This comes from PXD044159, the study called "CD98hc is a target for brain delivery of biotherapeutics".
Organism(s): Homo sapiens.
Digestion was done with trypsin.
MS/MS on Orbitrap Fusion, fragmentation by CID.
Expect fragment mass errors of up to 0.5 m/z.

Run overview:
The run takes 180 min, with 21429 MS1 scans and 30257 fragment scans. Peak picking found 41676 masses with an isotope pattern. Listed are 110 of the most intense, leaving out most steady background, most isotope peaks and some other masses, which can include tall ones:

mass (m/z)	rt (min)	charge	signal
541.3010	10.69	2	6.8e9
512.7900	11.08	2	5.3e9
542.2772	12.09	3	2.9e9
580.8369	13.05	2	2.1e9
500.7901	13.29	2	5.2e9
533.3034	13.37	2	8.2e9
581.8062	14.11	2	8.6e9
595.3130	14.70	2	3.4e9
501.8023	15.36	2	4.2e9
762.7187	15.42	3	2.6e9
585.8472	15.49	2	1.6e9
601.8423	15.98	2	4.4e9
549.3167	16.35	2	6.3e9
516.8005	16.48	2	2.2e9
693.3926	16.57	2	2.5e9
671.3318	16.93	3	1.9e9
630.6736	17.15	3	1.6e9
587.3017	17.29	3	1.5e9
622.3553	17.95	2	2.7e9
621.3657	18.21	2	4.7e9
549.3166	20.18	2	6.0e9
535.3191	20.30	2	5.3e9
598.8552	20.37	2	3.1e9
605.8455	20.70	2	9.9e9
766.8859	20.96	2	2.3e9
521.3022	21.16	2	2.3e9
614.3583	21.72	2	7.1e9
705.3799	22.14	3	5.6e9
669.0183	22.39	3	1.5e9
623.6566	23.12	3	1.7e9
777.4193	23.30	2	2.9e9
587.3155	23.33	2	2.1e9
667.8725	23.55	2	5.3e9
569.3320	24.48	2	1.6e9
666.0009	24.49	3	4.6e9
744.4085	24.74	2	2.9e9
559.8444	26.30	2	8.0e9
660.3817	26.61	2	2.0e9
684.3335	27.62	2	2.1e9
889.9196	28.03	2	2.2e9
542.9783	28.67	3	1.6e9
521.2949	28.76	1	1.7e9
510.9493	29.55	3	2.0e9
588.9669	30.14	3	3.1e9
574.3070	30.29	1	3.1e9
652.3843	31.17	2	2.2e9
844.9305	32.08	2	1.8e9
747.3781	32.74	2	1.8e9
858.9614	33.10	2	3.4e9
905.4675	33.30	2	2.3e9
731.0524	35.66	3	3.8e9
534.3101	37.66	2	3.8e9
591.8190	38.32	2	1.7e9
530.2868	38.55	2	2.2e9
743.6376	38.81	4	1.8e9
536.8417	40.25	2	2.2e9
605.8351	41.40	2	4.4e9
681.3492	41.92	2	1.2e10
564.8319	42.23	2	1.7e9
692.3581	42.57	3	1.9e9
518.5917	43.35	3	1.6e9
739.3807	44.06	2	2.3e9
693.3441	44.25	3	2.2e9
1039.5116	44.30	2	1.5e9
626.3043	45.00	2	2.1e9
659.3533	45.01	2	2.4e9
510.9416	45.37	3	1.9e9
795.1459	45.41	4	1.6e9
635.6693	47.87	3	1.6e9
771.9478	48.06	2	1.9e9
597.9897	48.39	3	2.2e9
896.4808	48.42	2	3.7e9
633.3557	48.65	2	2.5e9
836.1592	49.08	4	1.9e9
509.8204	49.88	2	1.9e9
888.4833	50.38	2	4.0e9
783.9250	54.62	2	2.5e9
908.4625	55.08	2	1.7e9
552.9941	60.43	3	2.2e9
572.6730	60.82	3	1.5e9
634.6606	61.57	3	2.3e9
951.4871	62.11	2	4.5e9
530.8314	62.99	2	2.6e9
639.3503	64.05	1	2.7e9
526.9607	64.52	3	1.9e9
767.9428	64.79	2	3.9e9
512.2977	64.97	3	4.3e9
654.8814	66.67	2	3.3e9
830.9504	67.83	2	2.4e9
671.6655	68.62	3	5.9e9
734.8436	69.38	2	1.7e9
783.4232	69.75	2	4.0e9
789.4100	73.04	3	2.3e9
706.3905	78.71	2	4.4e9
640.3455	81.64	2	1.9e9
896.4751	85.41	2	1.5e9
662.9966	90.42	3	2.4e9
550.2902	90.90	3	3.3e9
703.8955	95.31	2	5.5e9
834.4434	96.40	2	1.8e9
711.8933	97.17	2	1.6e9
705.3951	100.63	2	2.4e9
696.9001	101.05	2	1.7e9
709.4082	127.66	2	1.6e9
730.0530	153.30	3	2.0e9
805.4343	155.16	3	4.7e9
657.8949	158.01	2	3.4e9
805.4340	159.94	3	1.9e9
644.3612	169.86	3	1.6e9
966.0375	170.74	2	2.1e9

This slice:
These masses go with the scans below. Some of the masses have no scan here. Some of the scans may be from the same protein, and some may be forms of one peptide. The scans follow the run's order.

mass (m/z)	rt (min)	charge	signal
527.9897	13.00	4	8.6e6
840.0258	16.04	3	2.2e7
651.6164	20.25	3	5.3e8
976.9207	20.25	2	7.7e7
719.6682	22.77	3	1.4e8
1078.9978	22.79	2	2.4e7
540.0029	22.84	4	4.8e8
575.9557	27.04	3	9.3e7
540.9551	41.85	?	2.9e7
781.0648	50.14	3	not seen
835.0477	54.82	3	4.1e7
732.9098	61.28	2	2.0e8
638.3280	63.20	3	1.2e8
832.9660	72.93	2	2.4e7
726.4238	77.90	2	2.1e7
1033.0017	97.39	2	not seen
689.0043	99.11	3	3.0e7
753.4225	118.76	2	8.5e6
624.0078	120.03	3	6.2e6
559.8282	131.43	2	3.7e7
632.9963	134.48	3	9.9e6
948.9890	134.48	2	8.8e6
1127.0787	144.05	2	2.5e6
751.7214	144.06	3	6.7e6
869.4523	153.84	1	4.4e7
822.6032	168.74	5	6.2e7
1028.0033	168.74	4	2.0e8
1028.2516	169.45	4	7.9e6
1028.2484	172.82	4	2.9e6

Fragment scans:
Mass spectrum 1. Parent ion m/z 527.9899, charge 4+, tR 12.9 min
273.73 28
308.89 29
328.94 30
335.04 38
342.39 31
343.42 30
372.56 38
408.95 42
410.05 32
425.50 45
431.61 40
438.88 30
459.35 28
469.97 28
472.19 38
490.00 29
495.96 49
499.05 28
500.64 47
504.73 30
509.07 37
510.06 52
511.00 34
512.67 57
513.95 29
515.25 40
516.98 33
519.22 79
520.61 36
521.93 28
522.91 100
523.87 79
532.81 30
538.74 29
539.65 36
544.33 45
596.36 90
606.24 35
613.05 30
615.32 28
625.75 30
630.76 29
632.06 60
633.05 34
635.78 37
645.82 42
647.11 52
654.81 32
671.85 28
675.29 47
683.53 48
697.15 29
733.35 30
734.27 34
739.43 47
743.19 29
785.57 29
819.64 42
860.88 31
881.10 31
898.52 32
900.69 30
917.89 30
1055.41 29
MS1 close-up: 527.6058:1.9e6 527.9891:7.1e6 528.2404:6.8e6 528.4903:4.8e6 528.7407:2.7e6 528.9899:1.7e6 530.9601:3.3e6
Explained peaks: 335.04: y(2) +C[Carbamidomethyl]R, 472.19: y(3) +H, 632.06: y(4) +C[Carbamidomethyl], 654.81: y(10) 2+, 785.57: y(12) 2+ +TC[Carbamidomethyl], 522.91: b(7) 2+, 596.36: b(8) 2+ +F, 647.11: b(9) 2+ +T, 675.29: b(10) 2+ +G, 739.43: b(11) 2+ +Q, 819.64: b(12) 2+ +C[Carbamidomethyl], 743.19: y(5)-NH3, 513.95: b(7)-H2O 2+
Peptide: [TMT6plex]-RGPTC[Carbamidomethyl]NEFTGQC[Carbamidomethyl]HC[Carbamidomethyl]R
How sure: high
Source protein: Laminin subunit beta-2 (LAMB2, P55268)

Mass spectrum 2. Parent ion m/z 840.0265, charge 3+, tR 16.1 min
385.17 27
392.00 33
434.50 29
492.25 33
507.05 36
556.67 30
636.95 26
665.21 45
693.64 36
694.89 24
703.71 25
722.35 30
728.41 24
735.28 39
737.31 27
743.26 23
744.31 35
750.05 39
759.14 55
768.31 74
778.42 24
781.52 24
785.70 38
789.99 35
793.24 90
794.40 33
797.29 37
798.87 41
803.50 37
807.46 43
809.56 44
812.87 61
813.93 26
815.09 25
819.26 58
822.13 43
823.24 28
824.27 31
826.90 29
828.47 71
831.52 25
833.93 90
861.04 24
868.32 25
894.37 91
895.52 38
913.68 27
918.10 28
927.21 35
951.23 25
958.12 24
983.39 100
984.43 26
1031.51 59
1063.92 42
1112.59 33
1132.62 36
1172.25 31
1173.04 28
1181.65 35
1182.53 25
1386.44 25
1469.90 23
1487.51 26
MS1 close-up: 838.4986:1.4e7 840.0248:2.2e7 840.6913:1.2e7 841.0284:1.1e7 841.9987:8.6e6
Explained peaks: 392.00: y(3) +GC[Carbamidomethyl]R, 665.21: y(5) +C[Carbamidomethyl]L, 793.24: y(7) +GA, 894.37: y(8) +T, 1031.51: y(9) +H, 703.71: y(12) 2+ +C[Carbamidomethyl]NT, 768.31: y(13) 2+ +E, 797.29: b(5), 868.32: b(6) +A, 983.39: b(7) +D, 492.25: b(7) 2+, 556.67: b(8) 2+ +E, 636.95: b(9) 2+ +C[Carbamidomethyl], 1386.44: b(10) +N, 693.64: b(10) 2+, 1487.51: b(11) +T, 744.31: b(11) 2+, 812.87: b(12) 2+ +H, 927.21: b(15) 2+ +TGA, 1063.92: b(17) 2+ +C[Carbamidomethyl]L, 1172.25: b(19) 2+ +GC[Carbamidomethyl], 694.89: y(12)-H2O 2+, 833.93: p-H2O 3+, 794.40: y(7) iso1, 895.52: y(8) iso1, 984.43: b(7) iso1
Peptide: [TMT6plex]-VC[Carbamidomethyl]NGHADEC[Carbamidomethyl]NTHTGAC[Carbamidomethyl]LGC[Carbamidomethyl]R
How sure: high
Source protein: Laminin subunit beta-2 (LAMB2, P55268)

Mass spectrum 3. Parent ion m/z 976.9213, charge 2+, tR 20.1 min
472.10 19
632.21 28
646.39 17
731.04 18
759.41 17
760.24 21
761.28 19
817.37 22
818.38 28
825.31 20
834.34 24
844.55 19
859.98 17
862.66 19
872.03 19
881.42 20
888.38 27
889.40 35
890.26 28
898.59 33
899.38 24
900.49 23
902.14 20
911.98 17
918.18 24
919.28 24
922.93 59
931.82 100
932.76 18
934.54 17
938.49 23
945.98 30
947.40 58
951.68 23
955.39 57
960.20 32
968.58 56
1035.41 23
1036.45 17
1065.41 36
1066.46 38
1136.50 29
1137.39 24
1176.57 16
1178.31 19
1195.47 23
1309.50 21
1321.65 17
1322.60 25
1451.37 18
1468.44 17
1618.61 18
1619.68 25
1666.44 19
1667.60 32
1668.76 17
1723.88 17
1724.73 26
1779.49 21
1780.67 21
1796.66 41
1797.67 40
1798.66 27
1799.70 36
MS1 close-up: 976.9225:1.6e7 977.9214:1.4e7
Explained peaks: 472.10: y(3) +HC[Carbamidomethyl]R, 632.21: y(4) +C[Carbamidomethyl], 760.24: y(5) +Q, 817.37: y(6) +G, 918.18: y(7) +T, 1065.41: y(8) +F, 1468.44: y(11) +C[Carbamidomethyl]NE, 1666.44: y(13) +PT, 759.41: b(5), 888.38: b(6) +E, 1035.41: b(7) +F, 1136.50: b(8) +T, 1321.65: b(10) +GQ, 1618.61: b(12) +C[Carbamidomethyl]H, 1176.57: b(9)-NH3 or y(9)-H2O, 1036.45: b(7) iso1, 1137.39: b(8) iso1
Peptide: [TMT6plex]-GPTC[Carbamidomethyl]NEFTGQC[Carbamidomethyl]HC[Carbamidomethyl]R
How sure: high
Source protein: Laminin subunit beta-2 (LAMB2, P55268)

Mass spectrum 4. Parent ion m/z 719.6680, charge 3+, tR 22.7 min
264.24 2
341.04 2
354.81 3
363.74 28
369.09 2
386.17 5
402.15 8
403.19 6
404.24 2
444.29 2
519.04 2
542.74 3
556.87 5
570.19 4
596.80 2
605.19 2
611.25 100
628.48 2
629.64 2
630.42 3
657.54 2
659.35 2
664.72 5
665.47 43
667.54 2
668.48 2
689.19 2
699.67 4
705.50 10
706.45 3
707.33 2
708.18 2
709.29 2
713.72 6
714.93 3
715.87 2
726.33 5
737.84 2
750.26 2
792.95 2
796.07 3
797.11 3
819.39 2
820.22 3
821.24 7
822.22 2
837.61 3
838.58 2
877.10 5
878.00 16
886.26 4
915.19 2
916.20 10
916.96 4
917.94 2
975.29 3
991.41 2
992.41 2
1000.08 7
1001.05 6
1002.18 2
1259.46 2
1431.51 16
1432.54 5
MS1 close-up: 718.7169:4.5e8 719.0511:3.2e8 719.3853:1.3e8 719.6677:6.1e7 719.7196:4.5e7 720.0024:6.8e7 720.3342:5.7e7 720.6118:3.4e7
Explained peaks: 386.17: y(4), 726.33: y(7) +PSR, 363.74: y(7) 2+, 519.04: b(2) +[TMT6plex]-C[Carbamidomethyl]E, 750.26: b(4) +AC[Carbamidomethyl], 821.24: b(5) +A, 975.29: b(7) +PG, 556.87: b(8) 2+ +H, 1259.46: b(9) +F, 630.42: b(9) 2+, 1431.51: b(11) +GD, 886.26: b(14) 2+ +PSR, 709.29: y(7)-NH3, 402.15: b(5)-H2O 2+, 611.25: y(12)-H2O 2+ or y(6)-H2O, 713.72: p-H2O 3+, 822.22: b(5) iso1, 1432.54: b(11) iso1
Peptide: [TMT6plex]-C[Carbamidomethyl]EAC[Carbamidomethyl]APGHFGDPSRPGGR
How sure: high
Source protein: Laminin subunit beta-2 (LAMB2, P55268)

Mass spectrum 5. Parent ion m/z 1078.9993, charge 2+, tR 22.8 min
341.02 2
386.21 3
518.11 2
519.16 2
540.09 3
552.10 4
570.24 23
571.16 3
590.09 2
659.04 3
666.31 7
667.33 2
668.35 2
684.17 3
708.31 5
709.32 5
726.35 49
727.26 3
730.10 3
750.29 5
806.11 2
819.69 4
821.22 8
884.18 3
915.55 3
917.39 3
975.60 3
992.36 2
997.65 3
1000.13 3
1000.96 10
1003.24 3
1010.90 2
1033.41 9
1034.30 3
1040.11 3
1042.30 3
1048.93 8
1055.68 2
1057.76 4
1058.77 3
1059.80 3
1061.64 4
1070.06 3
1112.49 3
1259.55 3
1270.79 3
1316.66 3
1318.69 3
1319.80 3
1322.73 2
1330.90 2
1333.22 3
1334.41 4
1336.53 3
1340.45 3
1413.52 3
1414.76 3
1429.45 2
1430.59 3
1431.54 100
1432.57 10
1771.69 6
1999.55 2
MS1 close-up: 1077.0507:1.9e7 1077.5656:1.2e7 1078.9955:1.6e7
The same neutral mass as scan 4, in a different charge state and at about the same time. The peaks in common include that scan's b(2), b(4), b(5), b(9), b(11), y(4) and y(7).
Explained peaks: 386.21: y(4), 726.35: y(7) +PSR, 1336.53: y(13), 519.16: b(2) +[TMT6plex]-C[Carbamidomethyl]E, 590.09: b(3) +A, 750.29: b(4) +C[Carbamidomethyl], 821.22: b(5) +A, 1112.49: b(8) +PGH, 1259.55: b(9) +F, 1316.66: b(10) +G, 1431.54: b(11) +D, 1771.69: b(14) +PSR, 708.31: y(7)-H2O, 709.32: y(7)-NH3, 1318.69: y(13)-H2O, 1413.52: b(11)-H2O, 1070.06: p-H2O 2+, 727.26: y(7) iso1, 1319.80: y(13)-H2O iso1, 1432.57: b(11) iso1
Peptide: [TMT6plex]-C[Carbamidomethyl]EAC[Carbamidomethyl]APGHFGDPSRPGGR
How sure: high
Source protein: Laminin subunit beta-2 (LAMB2, P55268)

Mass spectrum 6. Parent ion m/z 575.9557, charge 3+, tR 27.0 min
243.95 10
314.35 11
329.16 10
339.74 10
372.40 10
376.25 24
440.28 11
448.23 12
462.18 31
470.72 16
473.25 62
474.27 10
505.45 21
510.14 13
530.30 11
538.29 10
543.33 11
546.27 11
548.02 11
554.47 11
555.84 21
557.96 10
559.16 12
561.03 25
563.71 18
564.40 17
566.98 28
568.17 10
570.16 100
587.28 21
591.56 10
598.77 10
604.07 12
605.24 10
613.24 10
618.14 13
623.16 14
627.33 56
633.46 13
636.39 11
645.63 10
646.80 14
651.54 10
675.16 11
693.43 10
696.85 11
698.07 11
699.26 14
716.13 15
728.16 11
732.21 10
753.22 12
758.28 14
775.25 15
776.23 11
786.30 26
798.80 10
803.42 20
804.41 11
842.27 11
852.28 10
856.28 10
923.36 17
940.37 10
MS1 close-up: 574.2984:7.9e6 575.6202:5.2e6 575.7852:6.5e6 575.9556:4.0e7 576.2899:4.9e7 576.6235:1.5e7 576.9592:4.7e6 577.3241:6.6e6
Explained peaks: 376.25: y(1) +K[TMT6plex], 473.25: y(2) +P, 587.28: y(3) +N, 803.42: y(5) +SE, 940.37: y(6) +H, 470.72: y(6) 2+, 329.16: b(3) +RGD, 623.16: b(5) +FF, 786.30: b(6) +Y, 923.36: b(7) +H, 462.18: b(7) 2+, 627.33: b(10) 2+ +SEN, 474.27: y(2) iso1, 804.41: y(5) iso1
Peptide: RGDFFYHSENPK[TMT6plex]
How sure: high
Source protein: Transmembrane protein 43 (TMEM43, Q9BTV4)

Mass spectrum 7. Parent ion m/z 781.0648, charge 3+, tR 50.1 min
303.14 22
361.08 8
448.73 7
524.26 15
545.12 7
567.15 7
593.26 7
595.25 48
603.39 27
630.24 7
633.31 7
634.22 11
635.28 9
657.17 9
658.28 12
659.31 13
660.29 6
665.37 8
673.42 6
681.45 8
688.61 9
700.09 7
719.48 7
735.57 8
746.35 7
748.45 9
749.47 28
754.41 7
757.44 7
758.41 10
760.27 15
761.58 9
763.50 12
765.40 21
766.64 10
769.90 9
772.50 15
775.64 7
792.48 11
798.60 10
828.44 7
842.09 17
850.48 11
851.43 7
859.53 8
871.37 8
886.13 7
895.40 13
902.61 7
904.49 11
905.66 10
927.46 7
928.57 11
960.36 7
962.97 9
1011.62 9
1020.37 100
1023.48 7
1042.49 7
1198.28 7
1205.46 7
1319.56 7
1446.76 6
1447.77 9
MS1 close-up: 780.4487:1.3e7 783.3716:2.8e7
Explained peaks: 303.14: y(2) +QR, 659.31: y(5) +QLD, 758.41: y(6) +V, 895.40: y(7) +H, 1023.48: y(8) +Q, 871.37: b(5), 1042.49: b(7) +GN, 1205.46: b(8) +Y, 603.39: b(8) 2+, 1446.76: b(10) +LQ, 792.48: b(11) 2+ +H, 842.09: b(12) 2+ +V, 962.97: b(14) 2+ +QL, 1020.37: b(15) 2+ +D, 928.57: y(15) 2+ or b(6), 660.29: y(5) iso1
Peptide: [TMT6plex]-QQQQEGNYLQHVQLDQR
How sure: high
Source protein: RanBP-type and C3HC4-type zinc finger-containing protein 1 (RBCK1, Q9BYM8)

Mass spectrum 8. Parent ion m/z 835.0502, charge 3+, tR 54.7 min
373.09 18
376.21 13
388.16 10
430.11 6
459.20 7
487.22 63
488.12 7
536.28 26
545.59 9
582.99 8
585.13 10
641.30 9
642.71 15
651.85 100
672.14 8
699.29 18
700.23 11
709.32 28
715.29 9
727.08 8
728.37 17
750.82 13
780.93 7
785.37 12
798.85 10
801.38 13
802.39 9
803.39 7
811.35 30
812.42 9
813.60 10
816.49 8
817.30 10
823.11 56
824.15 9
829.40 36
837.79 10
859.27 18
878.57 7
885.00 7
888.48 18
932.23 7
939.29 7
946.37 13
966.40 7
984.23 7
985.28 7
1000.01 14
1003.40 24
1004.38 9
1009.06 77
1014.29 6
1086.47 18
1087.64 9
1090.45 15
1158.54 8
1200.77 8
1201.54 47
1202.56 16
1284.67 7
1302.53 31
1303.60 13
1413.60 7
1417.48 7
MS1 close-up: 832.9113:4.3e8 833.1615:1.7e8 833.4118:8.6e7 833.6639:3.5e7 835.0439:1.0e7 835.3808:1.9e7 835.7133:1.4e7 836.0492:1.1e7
Explained peaks: 376.21: y(1) +K[TMT6plex], 536.28: y(2) +C[Carbamidomethyl], 699.29: y(3) +Y, 859.27: y(4) +C[Carbamidomethyl], 430.11: y(4) 2+, 946.37: y(5) +S, 1003.40: y(6) +G, 1090.45: y(7) +S, 545.59: y(7) 2+, 1302.53: y(9) +PN[Deamidated], 651.85: y(9) 2+, 1417.48: y(10) +D, 709.32: y(10) 2+, 837.79: y(12) 2+ +PC[Carbamidomethyl], 888.48: y(13) 2+ +T, 1009.06: y(16) 2+ +PGS, 388.16: b(2) +[TMT6plex]-GT, 487.22: b(3) +V, 641.30: b(5) +PG, 728.37: b(6) +S, 829.40: b(7) +T, 1086.47: b(9) +PC[Carbamidomethyl], 1201.54: b(10) +D, 1413.60: b(12) +PN[Deamidated], 750.82: b(13) 2+ +S, 823.11: b(15) 2+ +GS, 984.23: b(17) 2+ +C[Carbamidomethyl]Y, 642.71: y(9)-H2O 2+, 1000.01: y(16)-H2O 2+, 811.35: b(7)-H2O, 459.20: a(3), 801.38: a(7), 488.12: b(3) iso1, 700.23: y(3) iso1, 812.42: b(7)-H2O iso1, 1004.38: y(6) iso1, 1087.64: b(9) iso1, 1202.56: b(10) iso1, 1303.60: y(9) iso1
Peptide: [TMT6plex]-GTVPGSTPC[Carbamidomethyl]DPN[Deamidated]SGSC[Carbamidomethyl]YC[Carbamidomethyl]K[TMT6plex]
How sure: high
Source protein: Laminin subunit beta-2 (LAMB2, P55268)

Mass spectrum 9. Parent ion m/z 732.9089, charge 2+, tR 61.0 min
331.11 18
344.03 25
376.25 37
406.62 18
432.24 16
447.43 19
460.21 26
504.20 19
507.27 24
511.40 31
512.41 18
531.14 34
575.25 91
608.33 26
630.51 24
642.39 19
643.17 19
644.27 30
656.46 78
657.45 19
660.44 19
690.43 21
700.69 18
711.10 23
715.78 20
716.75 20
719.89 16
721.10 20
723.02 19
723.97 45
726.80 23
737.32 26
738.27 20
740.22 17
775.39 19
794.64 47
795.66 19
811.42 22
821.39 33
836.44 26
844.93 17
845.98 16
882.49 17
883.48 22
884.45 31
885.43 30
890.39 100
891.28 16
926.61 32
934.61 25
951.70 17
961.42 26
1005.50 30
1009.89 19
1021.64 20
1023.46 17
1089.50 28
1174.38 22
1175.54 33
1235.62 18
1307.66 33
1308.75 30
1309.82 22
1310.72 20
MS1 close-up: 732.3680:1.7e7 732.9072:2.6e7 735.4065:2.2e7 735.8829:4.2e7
Explained peaks: 376.25: y(1) +K[TMT6plex], 504.20: y(2) +Q, 575.25: y(3) +A, 690.43: y(4) +D, 821.39: y(5) +M, 934.61: y(6) +L, 1005.50: y(7) +A, 331.11: b(1) +[TMT6plex]-T, 460.21: b(2) +E, 531.14: b(3) +A, 644.27: b(4) +L, 775.39: b(5) +M, 890.39: b(6) +D, 961.42: b(7) +A, 1089.50: b(8) +Q, 432.24: a(2), 723.97: p-H2O 2+, 891.28: b(6) iso1
Peptide: [TMT6plex]-TEALMDAQK[TMT6plex]
How sure: high
Source protein: Laminin subunit beta-2 (LAMB2, P55268)

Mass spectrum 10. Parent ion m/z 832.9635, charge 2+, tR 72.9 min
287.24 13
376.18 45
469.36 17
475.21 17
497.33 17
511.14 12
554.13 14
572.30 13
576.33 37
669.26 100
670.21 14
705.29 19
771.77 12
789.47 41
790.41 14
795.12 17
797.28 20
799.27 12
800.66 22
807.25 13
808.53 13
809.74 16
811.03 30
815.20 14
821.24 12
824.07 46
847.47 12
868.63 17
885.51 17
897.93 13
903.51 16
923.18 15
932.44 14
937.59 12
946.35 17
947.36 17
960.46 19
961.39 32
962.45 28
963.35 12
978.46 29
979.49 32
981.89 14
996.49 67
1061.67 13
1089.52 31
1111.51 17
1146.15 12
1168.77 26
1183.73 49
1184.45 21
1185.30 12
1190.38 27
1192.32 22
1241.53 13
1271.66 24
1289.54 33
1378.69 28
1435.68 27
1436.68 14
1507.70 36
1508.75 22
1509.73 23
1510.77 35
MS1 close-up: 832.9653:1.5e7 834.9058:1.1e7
Explained peaks: 376.18: y(1) +K[TMT6plex], 475.21: y(2) +V, 576.33: y(3) +T, 705.29: y(4) +Q[Deamidated], 996.49: y(6) +QY, 1111.51: y(7) +D, 1378.69: y(10) +PLG, 287.24: b(1) +[TMT6plex]-G, 497.33: b(3) +PL, 669.26: b(5) +GD, 797.28: b(6) +Q, 960.46: b(7) +Y, 1089.52: b(8) +Q[Deamidated], 1190.38: b(9) +T, 1289.54: b(10) +V, 978.46: y(6)-H2O, 979.49: y(6)-NH3, 1271.66: b(10)-H2O, 469.36: a(3), 932.44: a(7), 824.07: p-H2O 2+, 670.21: b(5) iso1
Peptide: [TMT6plex]-GPLGDQYQ[Deamidated]TVK[TMT6plex]
How sure: high
Source protein: Laminin subunit beta-2 (LAMB2, P55268)

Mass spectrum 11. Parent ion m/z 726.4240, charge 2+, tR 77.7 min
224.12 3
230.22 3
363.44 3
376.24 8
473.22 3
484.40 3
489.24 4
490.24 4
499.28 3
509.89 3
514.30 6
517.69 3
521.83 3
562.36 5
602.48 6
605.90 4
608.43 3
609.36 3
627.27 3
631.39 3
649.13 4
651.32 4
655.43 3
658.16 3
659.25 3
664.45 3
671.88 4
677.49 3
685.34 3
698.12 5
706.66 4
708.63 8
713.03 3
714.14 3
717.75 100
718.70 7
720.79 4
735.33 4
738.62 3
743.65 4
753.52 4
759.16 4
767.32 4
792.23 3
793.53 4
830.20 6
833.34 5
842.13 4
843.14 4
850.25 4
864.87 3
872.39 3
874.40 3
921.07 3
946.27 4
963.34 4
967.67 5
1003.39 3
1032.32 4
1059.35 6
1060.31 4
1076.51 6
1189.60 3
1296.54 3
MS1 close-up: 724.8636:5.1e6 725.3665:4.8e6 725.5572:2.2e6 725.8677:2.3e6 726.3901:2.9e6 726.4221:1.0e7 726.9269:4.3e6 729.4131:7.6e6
Explained peaks: 376.24: y(1) +K[TMT6plex], 489.24: y(2) +L, 602.48: y(3) +L, 967.67: y(6) +HLD, 735.33: b(6), 850.25: b(7) +D, 963.34: b(8) +L, 1076.51: b(9) +L, 224.12: b(2)-H2O, 833.34: b(7)-NH3, 717.75: p-H2O 2+
Peptide: QLDQHLDLLK[TMT6plex]
How sure: high
Source protein: Laminin subunit beta-2 (LAMB2, P55268)

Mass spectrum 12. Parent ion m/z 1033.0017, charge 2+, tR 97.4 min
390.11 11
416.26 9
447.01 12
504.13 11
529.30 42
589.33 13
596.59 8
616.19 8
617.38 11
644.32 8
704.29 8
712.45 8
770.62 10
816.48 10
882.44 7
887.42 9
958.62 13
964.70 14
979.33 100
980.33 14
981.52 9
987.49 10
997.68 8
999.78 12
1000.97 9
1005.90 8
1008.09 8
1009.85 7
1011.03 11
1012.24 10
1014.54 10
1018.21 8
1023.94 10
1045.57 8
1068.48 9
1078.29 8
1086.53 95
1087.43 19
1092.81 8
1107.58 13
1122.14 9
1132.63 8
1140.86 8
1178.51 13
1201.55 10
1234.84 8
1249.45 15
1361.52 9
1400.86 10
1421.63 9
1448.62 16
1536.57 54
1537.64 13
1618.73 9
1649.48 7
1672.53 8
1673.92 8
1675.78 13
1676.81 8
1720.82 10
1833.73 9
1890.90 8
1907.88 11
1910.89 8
Explained peaks: 416.26: y(4), 529.30: y(5) +L, 644.32: y(6) +D, 816.48: y(8) +TA, 887.42: y(9) +A, 958.62: y(10) +A, 1086.53: y(12) +GA, 1201.55: y(13) +N[Deamidated], 1361.52: y(14) +C[Carbamidomethyl], 1448.62: y(15) +S, 1618.73: y(17) +GL, 1675.78: y(18) +G, 390.11: b(1) +[TMT6plex]-C[Carbamidomethyl], 504.13: b(3) +GG, 617.38: b(4) +L, 704.29: b(5) +S, 979.33: b(7) +C[Carbamidomethyl]N[Deamidated], 1178.51: b(10) +GAA, 1249.45: b(11) +A, 1421.63: b(13) +TA, 1536.57: b(14) +D, 1720.82: b(16) +LA, 1833.73: b(17) +L, 1890.90: b(18) +G, 1068.48: y(12)-H2O, 589.33: a(4), 1023.94: p-H2O 2+, 980.33: b(7) iso1, 1087.43: y(12) iso1, 1537.64: b(14) iso1, 1676.81: y(18) iso1
Peptide: [TMT6plex]-C[Carbamidomethyl]GGLSC[Carbamidomethyl]N[Deamidated]GAAATADLALGR
How sure: high
Source protein: Laminin subunit beta-2 (LAMB2, P55268)

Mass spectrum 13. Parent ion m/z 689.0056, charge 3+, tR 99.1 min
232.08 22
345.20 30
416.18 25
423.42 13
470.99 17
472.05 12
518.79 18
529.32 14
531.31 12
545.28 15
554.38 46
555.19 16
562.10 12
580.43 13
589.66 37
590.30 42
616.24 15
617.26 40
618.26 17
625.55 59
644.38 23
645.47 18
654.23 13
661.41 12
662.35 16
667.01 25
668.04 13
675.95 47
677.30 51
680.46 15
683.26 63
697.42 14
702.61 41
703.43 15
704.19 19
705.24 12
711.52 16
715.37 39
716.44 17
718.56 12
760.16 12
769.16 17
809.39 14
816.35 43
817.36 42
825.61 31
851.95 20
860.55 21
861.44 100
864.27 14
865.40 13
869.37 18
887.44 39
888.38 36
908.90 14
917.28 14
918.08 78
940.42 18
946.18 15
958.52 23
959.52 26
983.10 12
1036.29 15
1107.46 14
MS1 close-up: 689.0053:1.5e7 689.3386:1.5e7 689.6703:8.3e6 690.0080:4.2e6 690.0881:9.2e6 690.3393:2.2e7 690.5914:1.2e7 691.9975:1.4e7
Same neutral mass as scan 12, at another charge, but 2 min later. The peaks in common include that scan's b(4), y(4), y(5), y(6), y(8), y(9) and y(10).
Explained peaks: 232.08: y(2) +GR, 345.20: y(3) +L, 416.18: y(4) +A, 529.32: y(5) +L, 644.38: y(6) +D, 715.37: y(7) +A, 816.35: y(8) +T, 887.44: y(9) +A, 958.52: y(10) +A, 617.26: b(4), 864.27: b(6) +SC[Carbamidomethyl], 1036.29: b(8) +N[Deamidated]G, 1107.46: b(9) +A, 554.38: b(9) 2+, 589.66: b(10) 2+ +A, 625.55: b(11) 2+ +A, 675.95: b(12) 2+ +T, 711.52: b(13) 2+ +A, 825.61: b(15) 2+ +DL, 946.18: b(18) 2+ +ALG, 545.28: b(9)-H2O 2+, 616.24: b(11)-H2O 2+, 851.95: b(16)-H2O 2+, 683.26: p-H2O 3+, 618.26: b(4) iso1, 716.44: y(7) iso1
Peptide: [TMT6plex]-C[Carbamidomethyl]GGLSC[Carbamidomethyl]N[Deamidated]GAAATADLALGR
How sure: medium
Source protein: Laminin subunit beta-2 (LAMB2, P55268), if the peptide is right

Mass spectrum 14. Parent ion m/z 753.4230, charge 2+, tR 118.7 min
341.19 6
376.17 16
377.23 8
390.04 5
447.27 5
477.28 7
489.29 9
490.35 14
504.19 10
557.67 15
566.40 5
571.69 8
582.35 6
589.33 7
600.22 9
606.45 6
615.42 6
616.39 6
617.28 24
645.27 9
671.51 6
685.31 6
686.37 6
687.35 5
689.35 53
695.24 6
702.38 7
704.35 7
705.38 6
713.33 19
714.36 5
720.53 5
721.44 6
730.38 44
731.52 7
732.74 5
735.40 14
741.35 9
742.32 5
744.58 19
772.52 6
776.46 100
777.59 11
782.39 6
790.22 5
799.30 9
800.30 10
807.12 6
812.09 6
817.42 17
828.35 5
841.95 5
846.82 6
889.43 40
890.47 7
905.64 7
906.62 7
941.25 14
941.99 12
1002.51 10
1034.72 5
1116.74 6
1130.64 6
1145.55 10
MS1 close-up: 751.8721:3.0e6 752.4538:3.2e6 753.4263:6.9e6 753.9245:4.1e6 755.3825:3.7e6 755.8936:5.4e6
Explained peaks: 376.17: y(1) +K[TMT6plex], 477.28: y(2) +T, 689.35: y(4) +PD, 776.46: y(5) +S, 889.43: y(6) +I, 1002.51: y(7) +L, 1116.74: y(8) +N, 615.42: y(9) 2+ +I, 390.04: b(3) +FEI, 504.19: b(4) +N, 617.28: b(5) +L, 730.38: b(6) +I, 817.42: b(7) +S, 1130.64: b(10) +PDT, 600.22: b(5)-NH3, 713.33: b(6)-NH3, 799.30: b(7)-H2O, 800.30: b(7)-NH3, 702.38: a(6), 744.58: p-H2O 2+, 714.36: b(6)-NH3 iso1, 731.52: b(6) iso1, 777.59: y(5) iso1, 890.47: y(6) iso1
Peptide: FEINLISPDTK[TMT6plex]
How sure: high
Source protein: TBC1 domain family member 4 (TBC1D4, O60343)

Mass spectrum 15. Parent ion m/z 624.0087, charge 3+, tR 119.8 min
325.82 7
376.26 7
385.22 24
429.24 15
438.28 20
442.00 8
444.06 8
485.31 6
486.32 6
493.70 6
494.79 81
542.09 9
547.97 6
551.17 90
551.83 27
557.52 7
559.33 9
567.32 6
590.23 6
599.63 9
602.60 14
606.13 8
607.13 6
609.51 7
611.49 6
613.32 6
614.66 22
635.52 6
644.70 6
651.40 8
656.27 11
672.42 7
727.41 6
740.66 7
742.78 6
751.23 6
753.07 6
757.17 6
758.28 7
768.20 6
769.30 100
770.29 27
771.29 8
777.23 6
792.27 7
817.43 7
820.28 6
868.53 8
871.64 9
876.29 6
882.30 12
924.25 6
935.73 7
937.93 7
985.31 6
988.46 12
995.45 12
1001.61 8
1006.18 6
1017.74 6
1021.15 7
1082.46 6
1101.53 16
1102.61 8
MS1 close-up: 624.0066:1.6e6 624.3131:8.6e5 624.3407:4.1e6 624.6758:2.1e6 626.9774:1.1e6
Explained peaks: 444.06: y(4), 559.33: y(5) +D, 769.30: y(7) +PL, 385.22: y(7) 2+, 882.30: y(8) +L, 995.45: y(9) +L, 547.97: y(10) 2+ +V, 438.28: b(7) 2+, 988.46: b(8) +L, 494.79: b(8) 2+, 1101.53: b(9) +L, 551.17: b(9) 2+, 599.63: b(10) 2+ +P, 656.27: b(11) 2+ +L, 758.28: b(6)-H2O, 542.09: y(5)-NH3 or b(9)-H2O 2+, 770.29: y(7) iso1, 1102.61: b(9) iso1
Peptide: [TMT6plex]-EAATSSVLLPLDPGDR
How sure: high
Source protein: Cerebellin-3 (CBLN3, Q6UW01)

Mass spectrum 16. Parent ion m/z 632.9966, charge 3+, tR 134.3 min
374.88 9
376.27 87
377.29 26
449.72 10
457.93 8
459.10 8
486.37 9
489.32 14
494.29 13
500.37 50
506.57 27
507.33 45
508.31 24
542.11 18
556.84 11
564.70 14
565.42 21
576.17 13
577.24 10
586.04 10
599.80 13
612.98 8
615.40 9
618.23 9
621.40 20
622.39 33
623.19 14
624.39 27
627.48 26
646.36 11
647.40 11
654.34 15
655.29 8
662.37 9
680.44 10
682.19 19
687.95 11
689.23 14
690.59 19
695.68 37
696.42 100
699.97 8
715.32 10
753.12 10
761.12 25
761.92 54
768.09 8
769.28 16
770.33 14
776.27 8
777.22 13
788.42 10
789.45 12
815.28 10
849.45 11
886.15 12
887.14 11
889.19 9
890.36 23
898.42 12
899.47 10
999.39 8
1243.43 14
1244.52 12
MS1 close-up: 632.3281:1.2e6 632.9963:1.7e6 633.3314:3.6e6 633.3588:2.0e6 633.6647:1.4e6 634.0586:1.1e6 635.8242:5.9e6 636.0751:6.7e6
Explained peaks: 376.27: y(1) +K[TMT6plex], 507.33: y(2) +M, 654.34: y(3) +F, 769.28: y(4) +D, 898.42: y(5) +E, 506.57: y(6) 2+ +L, 627.48: y(9) 2+ +AGN, 715.32: b(5), 999.39: b(8) +GNL, 500.37: b(8) 2+, 564.70: b(9) 2+ +E, 622.39: b(10) 2+ +D, 695.68: b(11) 2+ +F, 489.32: y(2)-H2O, 612.98: b(10)-H2O 2+, 377.29: y(1) iso1, 655.29: y(3) iso1
Peptide: [TMT6plex]-EDLGAGNLEDFMK[TMT6plex]
How sure: high
Source protein: GTPase IMAP family member 8 (GIMAP8, Q8ND71)

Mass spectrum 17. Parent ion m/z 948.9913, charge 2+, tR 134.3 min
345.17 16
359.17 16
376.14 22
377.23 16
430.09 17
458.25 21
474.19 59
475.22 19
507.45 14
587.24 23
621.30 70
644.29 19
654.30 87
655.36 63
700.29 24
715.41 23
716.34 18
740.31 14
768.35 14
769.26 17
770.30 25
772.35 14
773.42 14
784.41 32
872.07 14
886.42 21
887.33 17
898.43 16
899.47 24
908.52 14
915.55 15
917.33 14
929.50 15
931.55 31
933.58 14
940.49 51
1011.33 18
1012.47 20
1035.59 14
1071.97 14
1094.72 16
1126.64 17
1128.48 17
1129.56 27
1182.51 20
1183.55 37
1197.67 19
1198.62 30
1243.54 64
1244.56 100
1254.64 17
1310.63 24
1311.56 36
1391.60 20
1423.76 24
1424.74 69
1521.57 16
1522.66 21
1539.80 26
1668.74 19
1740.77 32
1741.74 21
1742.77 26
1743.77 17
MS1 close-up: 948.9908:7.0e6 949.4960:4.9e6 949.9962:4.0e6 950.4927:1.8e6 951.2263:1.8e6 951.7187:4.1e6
Same neutral mass as scan 16, in a different charge state and at about the same time. Recurring here: that scan's b(5), y(1), y(3), y(4) and y(5).
Explained peaks: 376.14: y(1) +K[TMT6plex], 654.30: y(3) +FM, 769.26: y(4) +D, 898.43: y(5) +E, 1182.51: y(8) +GNL, 1310.63: y(10) +GA, 1423.76: y(11) +L, 770.30: y(12) 2+ +D, 359.17: b(1) +[TMT6plex]-E, 474.19: b(2) +D, 587.24: b(3) +L, 644.29: b(4) +G, 715.41: b(5) +A, 772.35: b(6) +G, 886.42: b(7) +N, 1128.48: b(9) +LE, 1243.54: b(10) +D, 1521.57: b(12) +FM, 475.22: b(2) iso1
Peptide: [TMT6plex]-EDLGAGNLEDFMK[TMT6plex]
How sure: high
Source protein: GTPase IMAP family member 8 (GIMAP8, Q8ND71)

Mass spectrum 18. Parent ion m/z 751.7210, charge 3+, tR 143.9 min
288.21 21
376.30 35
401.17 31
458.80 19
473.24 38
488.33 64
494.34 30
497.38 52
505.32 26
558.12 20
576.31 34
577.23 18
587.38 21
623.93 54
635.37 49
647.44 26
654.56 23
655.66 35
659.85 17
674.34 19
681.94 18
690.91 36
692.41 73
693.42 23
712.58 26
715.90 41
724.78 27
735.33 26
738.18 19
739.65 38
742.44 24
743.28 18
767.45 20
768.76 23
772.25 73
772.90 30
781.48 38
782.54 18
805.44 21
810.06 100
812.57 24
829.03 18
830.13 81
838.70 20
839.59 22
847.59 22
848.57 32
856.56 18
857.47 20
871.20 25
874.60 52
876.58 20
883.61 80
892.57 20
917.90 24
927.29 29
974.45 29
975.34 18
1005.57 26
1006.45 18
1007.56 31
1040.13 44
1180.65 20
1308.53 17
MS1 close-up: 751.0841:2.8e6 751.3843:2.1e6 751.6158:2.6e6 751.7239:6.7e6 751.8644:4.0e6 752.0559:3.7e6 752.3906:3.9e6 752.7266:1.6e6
Explained peaks: 288.21: y(2) +IR, 401.17: y(3) +I, 488.33: y(4) +S, 635.37: y(5) +F, 692.41: y(6) +G, 892.57: y(8) +SI, 1007.56: y(9) +D, 739.65: y(14) 2+, 847.59: y(16) 2+ +SE, 647.44: b(4), 1005.57: b(8), 623.93: b(10) 2+ +QL, 724.78: b(12) 2+ +DS, 781.48: b(13) 2+ +I, 810.06: b(14) 2+ +G, 883.61: b(15) 2+ +F, 927.29: b(16) 2+ +S, 1040.13: b(18) 2+ +II, 715.90: b(12)-H2O 2+, 874.60: b(15)-H2O 2+, 917.90: b(16)-H2O 2+, 974.45: b(17)-H2O 2+, 805.44: y(7) or a(6), 693.42: y(6) iso1, 1006.45: b(8) iso1
Peptide: [TMT6plex]-DSQSEGTAQLDSIGFSIIR
How sure: high
Source protein: Rho GTPase-activating protein 26 (ARHGAP26, Q9UNA1)

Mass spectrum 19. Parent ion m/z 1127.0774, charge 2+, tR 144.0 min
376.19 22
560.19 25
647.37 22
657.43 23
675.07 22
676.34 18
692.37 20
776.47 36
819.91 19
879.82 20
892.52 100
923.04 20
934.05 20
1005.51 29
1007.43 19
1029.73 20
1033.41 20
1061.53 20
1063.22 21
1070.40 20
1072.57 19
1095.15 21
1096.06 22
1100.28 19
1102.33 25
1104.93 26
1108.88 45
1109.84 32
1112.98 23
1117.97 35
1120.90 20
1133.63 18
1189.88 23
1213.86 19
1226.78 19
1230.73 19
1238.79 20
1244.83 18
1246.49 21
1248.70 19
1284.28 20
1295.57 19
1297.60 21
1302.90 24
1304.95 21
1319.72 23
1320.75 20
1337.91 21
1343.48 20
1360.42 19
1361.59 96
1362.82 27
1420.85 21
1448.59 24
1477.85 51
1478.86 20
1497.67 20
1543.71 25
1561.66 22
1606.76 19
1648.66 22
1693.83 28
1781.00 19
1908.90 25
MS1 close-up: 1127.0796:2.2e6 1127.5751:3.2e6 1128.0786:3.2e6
The same neutral mass as scan 18, at another charge and at about the same time. The peaks in common include that scan's b(4), b(8), y(6), y(8) and y(9).
Explained peaks: 692.37: y(6), 892.52: y(8) +SI, 1007.43: y(9) +D, 1248.70: y(11) +QL, 1319.72: y(12) +A, 1420.85: y(13) +T, 1477.85: y(14) +G, 1606.76: y(15) +E, 1693.83: y(16) +S, 1908.90: y(18) +SQ, 560.19: b(3) +[TMT6plex]-DSQ, 647.37: b(4) +S, 776.47: b(5) +E, 1005.51: b(8) +GTA, 1133.63: b(9) +Q, 1246.49: b(10) +L, 1361.59: b(11) +D, 1448.59: b(12) +S, 1561.66: b(13) +I, 1230.73: y(11)-H2O, 1343.48: b(11)-H2O, 1543.71: b(13)-H2O, 1117.97: p-H2O 2+, 1320.75: y(12) iso1, 1478.86: y(14) iso1
Peptide: [TMT6plex]-DSQSEGTAQLDSIGFSIIR
How sure: high
Source protein: Rho GTPase-activating protein 26 (ARHGAP26, Q9UNA1)

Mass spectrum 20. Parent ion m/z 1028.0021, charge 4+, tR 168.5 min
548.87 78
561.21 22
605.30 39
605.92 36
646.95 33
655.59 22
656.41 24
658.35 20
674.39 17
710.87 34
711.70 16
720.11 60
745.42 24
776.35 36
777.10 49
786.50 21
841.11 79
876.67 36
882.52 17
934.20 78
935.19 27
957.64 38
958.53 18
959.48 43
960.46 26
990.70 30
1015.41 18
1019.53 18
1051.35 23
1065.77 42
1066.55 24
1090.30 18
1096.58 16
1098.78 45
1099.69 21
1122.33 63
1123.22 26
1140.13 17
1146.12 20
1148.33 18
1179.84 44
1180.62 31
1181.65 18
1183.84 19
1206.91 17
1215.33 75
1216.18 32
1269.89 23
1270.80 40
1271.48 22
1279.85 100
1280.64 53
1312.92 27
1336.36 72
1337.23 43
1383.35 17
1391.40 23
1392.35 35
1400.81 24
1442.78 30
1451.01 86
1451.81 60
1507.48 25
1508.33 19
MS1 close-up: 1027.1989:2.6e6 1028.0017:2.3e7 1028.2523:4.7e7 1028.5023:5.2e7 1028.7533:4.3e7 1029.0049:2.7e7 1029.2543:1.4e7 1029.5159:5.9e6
Explained peaks: 561.21: y(5), 674.39: y(6) +L, 745.42: y(7) +A, 882.52: y(8) +H, 1442.78: y(13), 786.50: y(14) 2+ +E, 957.64: y(17) 2+ +VQD, 1015.41: y(18) 2+ +D, 1065.77: y(19) 2+ +T, 710.87: y(19) 3+, 1179.84: y(21) 2+ +DL, 1215.33: y(22) 2+ +A, 1279.85: y(23) 2+ +E, 1336.36: y(24) 2+ +L, 1451.01: y(26) 2+ +TQ, 1507.48: y(27) 2+ +L, 658.35: b(4), 959.48: b(7) +ATE, 1096.58: b(8) +H, 548.87: b(8) 2+, 605.30: b(9) 2+ +L, 720.11: b(11) 2+ +TQ, 776.35: b(12) 2+ +L, 841.11: b(13) 2+ +E, 876.67: b(14) 2+ +A, 990.70: b(16) 2+ +DL, 1098.78: b(18) 2+ +TD, 1148.33: b(19) 2+ +V, 1269.89: b(21) 2+ +QD, 1146.12: b(29) 3+, 1183.84: b(30) 3+ +L, 934.20: b(15) 2+ or y(25) 3+, 1122.33: y(20) 2+ or b(28) 3+, 1391.40: b(23) 2+ or y(25)-H2O 2+, 960.46: b(7) iso1
Peptide: [TMT6plex]-EIGEATEHLTQLEADLTDVQDENFNANHALSGLER
How sure: high
Source protein: Laminin subunit beta-2 (LAMB2, P55268)

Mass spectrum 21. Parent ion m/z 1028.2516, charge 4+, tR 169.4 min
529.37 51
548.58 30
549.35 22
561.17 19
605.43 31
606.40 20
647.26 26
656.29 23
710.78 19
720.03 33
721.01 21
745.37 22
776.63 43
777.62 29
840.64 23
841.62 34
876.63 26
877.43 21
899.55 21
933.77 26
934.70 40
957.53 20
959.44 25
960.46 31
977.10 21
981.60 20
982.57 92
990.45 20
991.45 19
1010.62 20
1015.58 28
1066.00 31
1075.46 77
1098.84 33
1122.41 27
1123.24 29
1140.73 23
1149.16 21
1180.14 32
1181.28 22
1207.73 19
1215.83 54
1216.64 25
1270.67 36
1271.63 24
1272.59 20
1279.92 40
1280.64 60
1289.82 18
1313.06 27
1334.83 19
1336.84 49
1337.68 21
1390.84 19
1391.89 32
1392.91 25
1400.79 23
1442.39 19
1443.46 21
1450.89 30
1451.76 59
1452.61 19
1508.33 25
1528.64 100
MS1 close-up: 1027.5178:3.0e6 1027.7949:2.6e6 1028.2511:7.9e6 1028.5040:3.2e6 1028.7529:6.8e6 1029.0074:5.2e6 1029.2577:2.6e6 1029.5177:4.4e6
Explained peaks: 561.17: y(5), 745.37: y(7) +AL, 1015.58: y(18) 2+, 1066.00: y(19) 2+ +T, 1180.14: y(21) 2+ +DL, 1215.83: y(22) 2+ +A, 1279.92: y(23) 2+ +E, 1336.84: y(24) 2+ +L, 1400.79: y(25) 2+ +Q, 529.37: b(3) +[TMT6plex]-EIG, 959.44: b(7), 605.43: b(9) 2+ +HL, 720.03: b(11) 2+ +TQ, 776.63: b(12) 2+ +L, 876.63: b(14) 2+ +EA, 990.45: b(16) 2+ +DL, 1098.84: b(18) 2+ +TD, 1334.83: b(22) 2+, 1391.89: b(23) 2+ +N, 656.29: y(6)-H2O or b(10) 2+
Peptide: [TMT6plex]-EIGEATEHLTQLEADLTDVQ[Deamidated]DENFNANHALSGLER
How sure: very low
Competing matches: [TMT6plex]-EIGEATEHLTQLEADLTDVQDEN[Deamidated]FNANHALSGLER - very low; [TMT6plex]-EIGEATEHLTQLEADLTDVQDENFN[Deamidated]ANHALSGLER - very low; [TMT6plex]-EIGEATEHLTQLEADLTDVQDENFNANHALSGLER isolated at M+1 - very low
Source protein: Laminin subunit beta-2 (LAMB2, P55268), if the peptide is right

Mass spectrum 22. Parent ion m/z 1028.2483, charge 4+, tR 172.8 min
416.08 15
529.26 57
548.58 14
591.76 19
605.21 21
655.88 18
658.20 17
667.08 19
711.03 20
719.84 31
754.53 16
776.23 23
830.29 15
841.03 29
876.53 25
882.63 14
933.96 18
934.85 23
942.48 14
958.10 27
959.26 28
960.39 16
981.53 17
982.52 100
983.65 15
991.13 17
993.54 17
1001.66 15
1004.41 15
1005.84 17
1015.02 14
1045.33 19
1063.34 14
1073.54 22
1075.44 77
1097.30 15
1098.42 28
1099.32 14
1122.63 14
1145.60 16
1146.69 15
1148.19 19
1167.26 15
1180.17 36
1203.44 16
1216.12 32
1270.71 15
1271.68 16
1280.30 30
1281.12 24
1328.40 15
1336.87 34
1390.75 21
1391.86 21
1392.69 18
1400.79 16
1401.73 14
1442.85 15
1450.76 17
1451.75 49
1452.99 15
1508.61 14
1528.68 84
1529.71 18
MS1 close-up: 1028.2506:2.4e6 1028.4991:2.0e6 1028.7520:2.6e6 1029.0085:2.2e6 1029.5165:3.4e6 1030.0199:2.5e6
Explained peaks: 882.63: y(8), 958.10: y(17) 2+, 1180.17: y(21) 2+, 1280.30: y(23) 2+ +EA, 1336.87: y(24) 2+ +L, 1400.79: y(25) 2+ +Q, 529.26: b(3) +[TMT6plex]-EIG, 658.20: b(4) +E, 830.29: b(6) +AT, 655.88: b(10) 2+, 719.84: b(11) 2+ +Q, 841.03: b(13) 2+ +LE, 876.53: b(14) 2+ +A, 933.96: b(15) 2+ +D, 1098.42: b(18) 2+ +LTD, 1148.19: b(19) 2+ +V, 1122.63: y(20) 2+ or b(28) 3+, 1391.86: b(23) 2+ or y(25)-H2O 2+
Peptide: [TMT6plex]-EIGEATEHLTQLEADLTDVQDEN[Deamidated]FNANHALSGLER
How sure: very low
Competing matches: [TMT6plex]-EIGEATEHLTQLEADLTDVQDENFNAN[Deamidated]HALSGLER - very low; [TMT6plex]-EIGEATEHLTQLEADLTDVQ[Deamidated]DENFNANHALSGLER - very low; [TMT6plex]-EIGEATEHLTQLEADLTDVQDENFN[Deamidated]ANHALSGLER - very low
The fragments leave the site open.
Source protein: Laminin subunit beta-2 (LAMB2, P55268)

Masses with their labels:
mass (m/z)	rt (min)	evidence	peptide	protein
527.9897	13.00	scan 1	[TMT6plex]-RGPTC[Carbamidomethyl]NEFTGQC[Carbamidomethyl]HC[Carbamidomethyl]R	LAMB2
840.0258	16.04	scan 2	[TMT6plex]-VC[Carbamidomethyl]NGHADEC[Carbamidomethyl]NTHTGAC[Carbamidomethyl]LGC[Carbamidomethyl]R	LAMB2
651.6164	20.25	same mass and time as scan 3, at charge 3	[TMT6plex]-GPTC[Carbamidomethyl]NEFTGQC[Carbamidomethyl]HC[Carbamidomethyl]R	LAMB2
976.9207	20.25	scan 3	[TMT6plex]-GPTC[Carbamidomethyl]NEFTGQC[Carbamidomethyl]HC[Carbamidomethyl]R	LAMB2
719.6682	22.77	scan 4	[TMT6plex]-C[Carbamidomethyl]EAC[Carbamidomethyl]APGHFGDPSRPGGR	LAMB2
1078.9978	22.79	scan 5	[TMT6plex]-C[Carbamidomethyl]EAC[Carbamidomethyl]APGHFGDPSRPGGR	LAMB2
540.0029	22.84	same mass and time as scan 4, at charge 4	[TMT6plex]-C[Carbamidomethyl]EAC[Carbamidomethyl]APGHFGDPSRPGGR	LAMB2
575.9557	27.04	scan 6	RGDFFYHSENPK[TMT6plex]	TMEM43
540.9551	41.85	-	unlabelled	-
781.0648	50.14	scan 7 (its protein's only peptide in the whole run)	[TMT6plex]-QQQQEGNYLQHVQLDQR	RBCK1 (rests on one peptide)
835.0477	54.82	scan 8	[TMT6plex]-GTVPGSTPC[Carbamidomethyl]DPN[Deamidated]SGSC[Carbamidomethyl]YC[Carbamidomethyl]K[TMT6plex]	LAMB2
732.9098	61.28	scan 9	[TMT6plex]-TEALMDAQK[TMT6plex]	LAMB2
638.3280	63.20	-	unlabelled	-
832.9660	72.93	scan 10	[TMT6plex]-GPLGDQYQ[Deamidated]TVK[TMT6plex]	LAMB2
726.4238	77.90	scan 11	QLDQHLDLLK[TMT6plex]	LAMB2
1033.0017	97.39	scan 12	[TMT6plex]-C[Carbamidomethyl]GGLSC[Carbamidomethyl]N[Deamidated]GAAATADLALGR	LAMB2
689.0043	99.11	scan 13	[TMT6plex]-C[Carbamidomethyl]GGLSC[Carbamidomethyl]N[Deamidated]GAAATADLALGR (uncertain)	LAMB2, if the peptide is right
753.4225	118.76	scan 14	FEINLISPDTK[TMT6plex]	TBC1D4
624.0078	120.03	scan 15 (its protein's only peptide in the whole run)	[TMT6plex]-EAATSSVLLPLDPGDR	CBLN3 (rests on one peptide)
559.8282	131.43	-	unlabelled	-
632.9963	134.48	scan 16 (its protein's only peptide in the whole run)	[TMT6plex]-EDLGAGNLEDFMK[TMT6plex]	GIMAP8 (rests on one peptide)
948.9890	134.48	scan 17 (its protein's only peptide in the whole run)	[TMT6plex]-EDLGAGNLEDFMK[TMT6plex]	GIMAP8 (rests on one peptide)
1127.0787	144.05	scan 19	[TMT6plex]-DSQSEGTAQLDSIGFSIIR	ARHGAP26
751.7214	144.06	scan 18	[TMT6plex]-DSQSEGTAQLDSIGFSIIR	ARHGAP26
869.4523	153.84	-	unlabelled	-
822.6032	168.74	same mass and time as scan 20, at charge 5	[TMT6plex]-EIGEATEHLTQLEADLTDVQDENFNANHALSGLER	LAMB2
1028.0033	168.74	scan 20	[TMT6plex]-EIGEATEHLTQLEADLTDVQDENFNANHALSGLER	LAMB2
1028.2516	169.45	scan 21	[TMT6plex]-EIGEATEHLTQLEADLTDVQ[Deamidated]DENFNANHALSGLER (only a guess)	LAMB2, if the peptide is right
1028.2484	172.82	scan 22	[TMT6plex]-EIGEATEHLTQLEADLTDVQDEN[Deamidated]FNANHALSGLER (site uncertain)	LAMB2

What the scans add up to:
- Scans 1, 2, 3, 4, 5, 8, 9, 10, 11, 12, 20 and 22: 10 peptides of Laminin subunit beta-2 (LAMB2, P55268). These scans cover residues 476-494, 878-897, 965-982, 1103-1117, 1268-1302, 1313-1322, 1368-1376, 1437-1455 and 1704-1714 of its 1798 residues. Scans 13 and 21 may belong here too.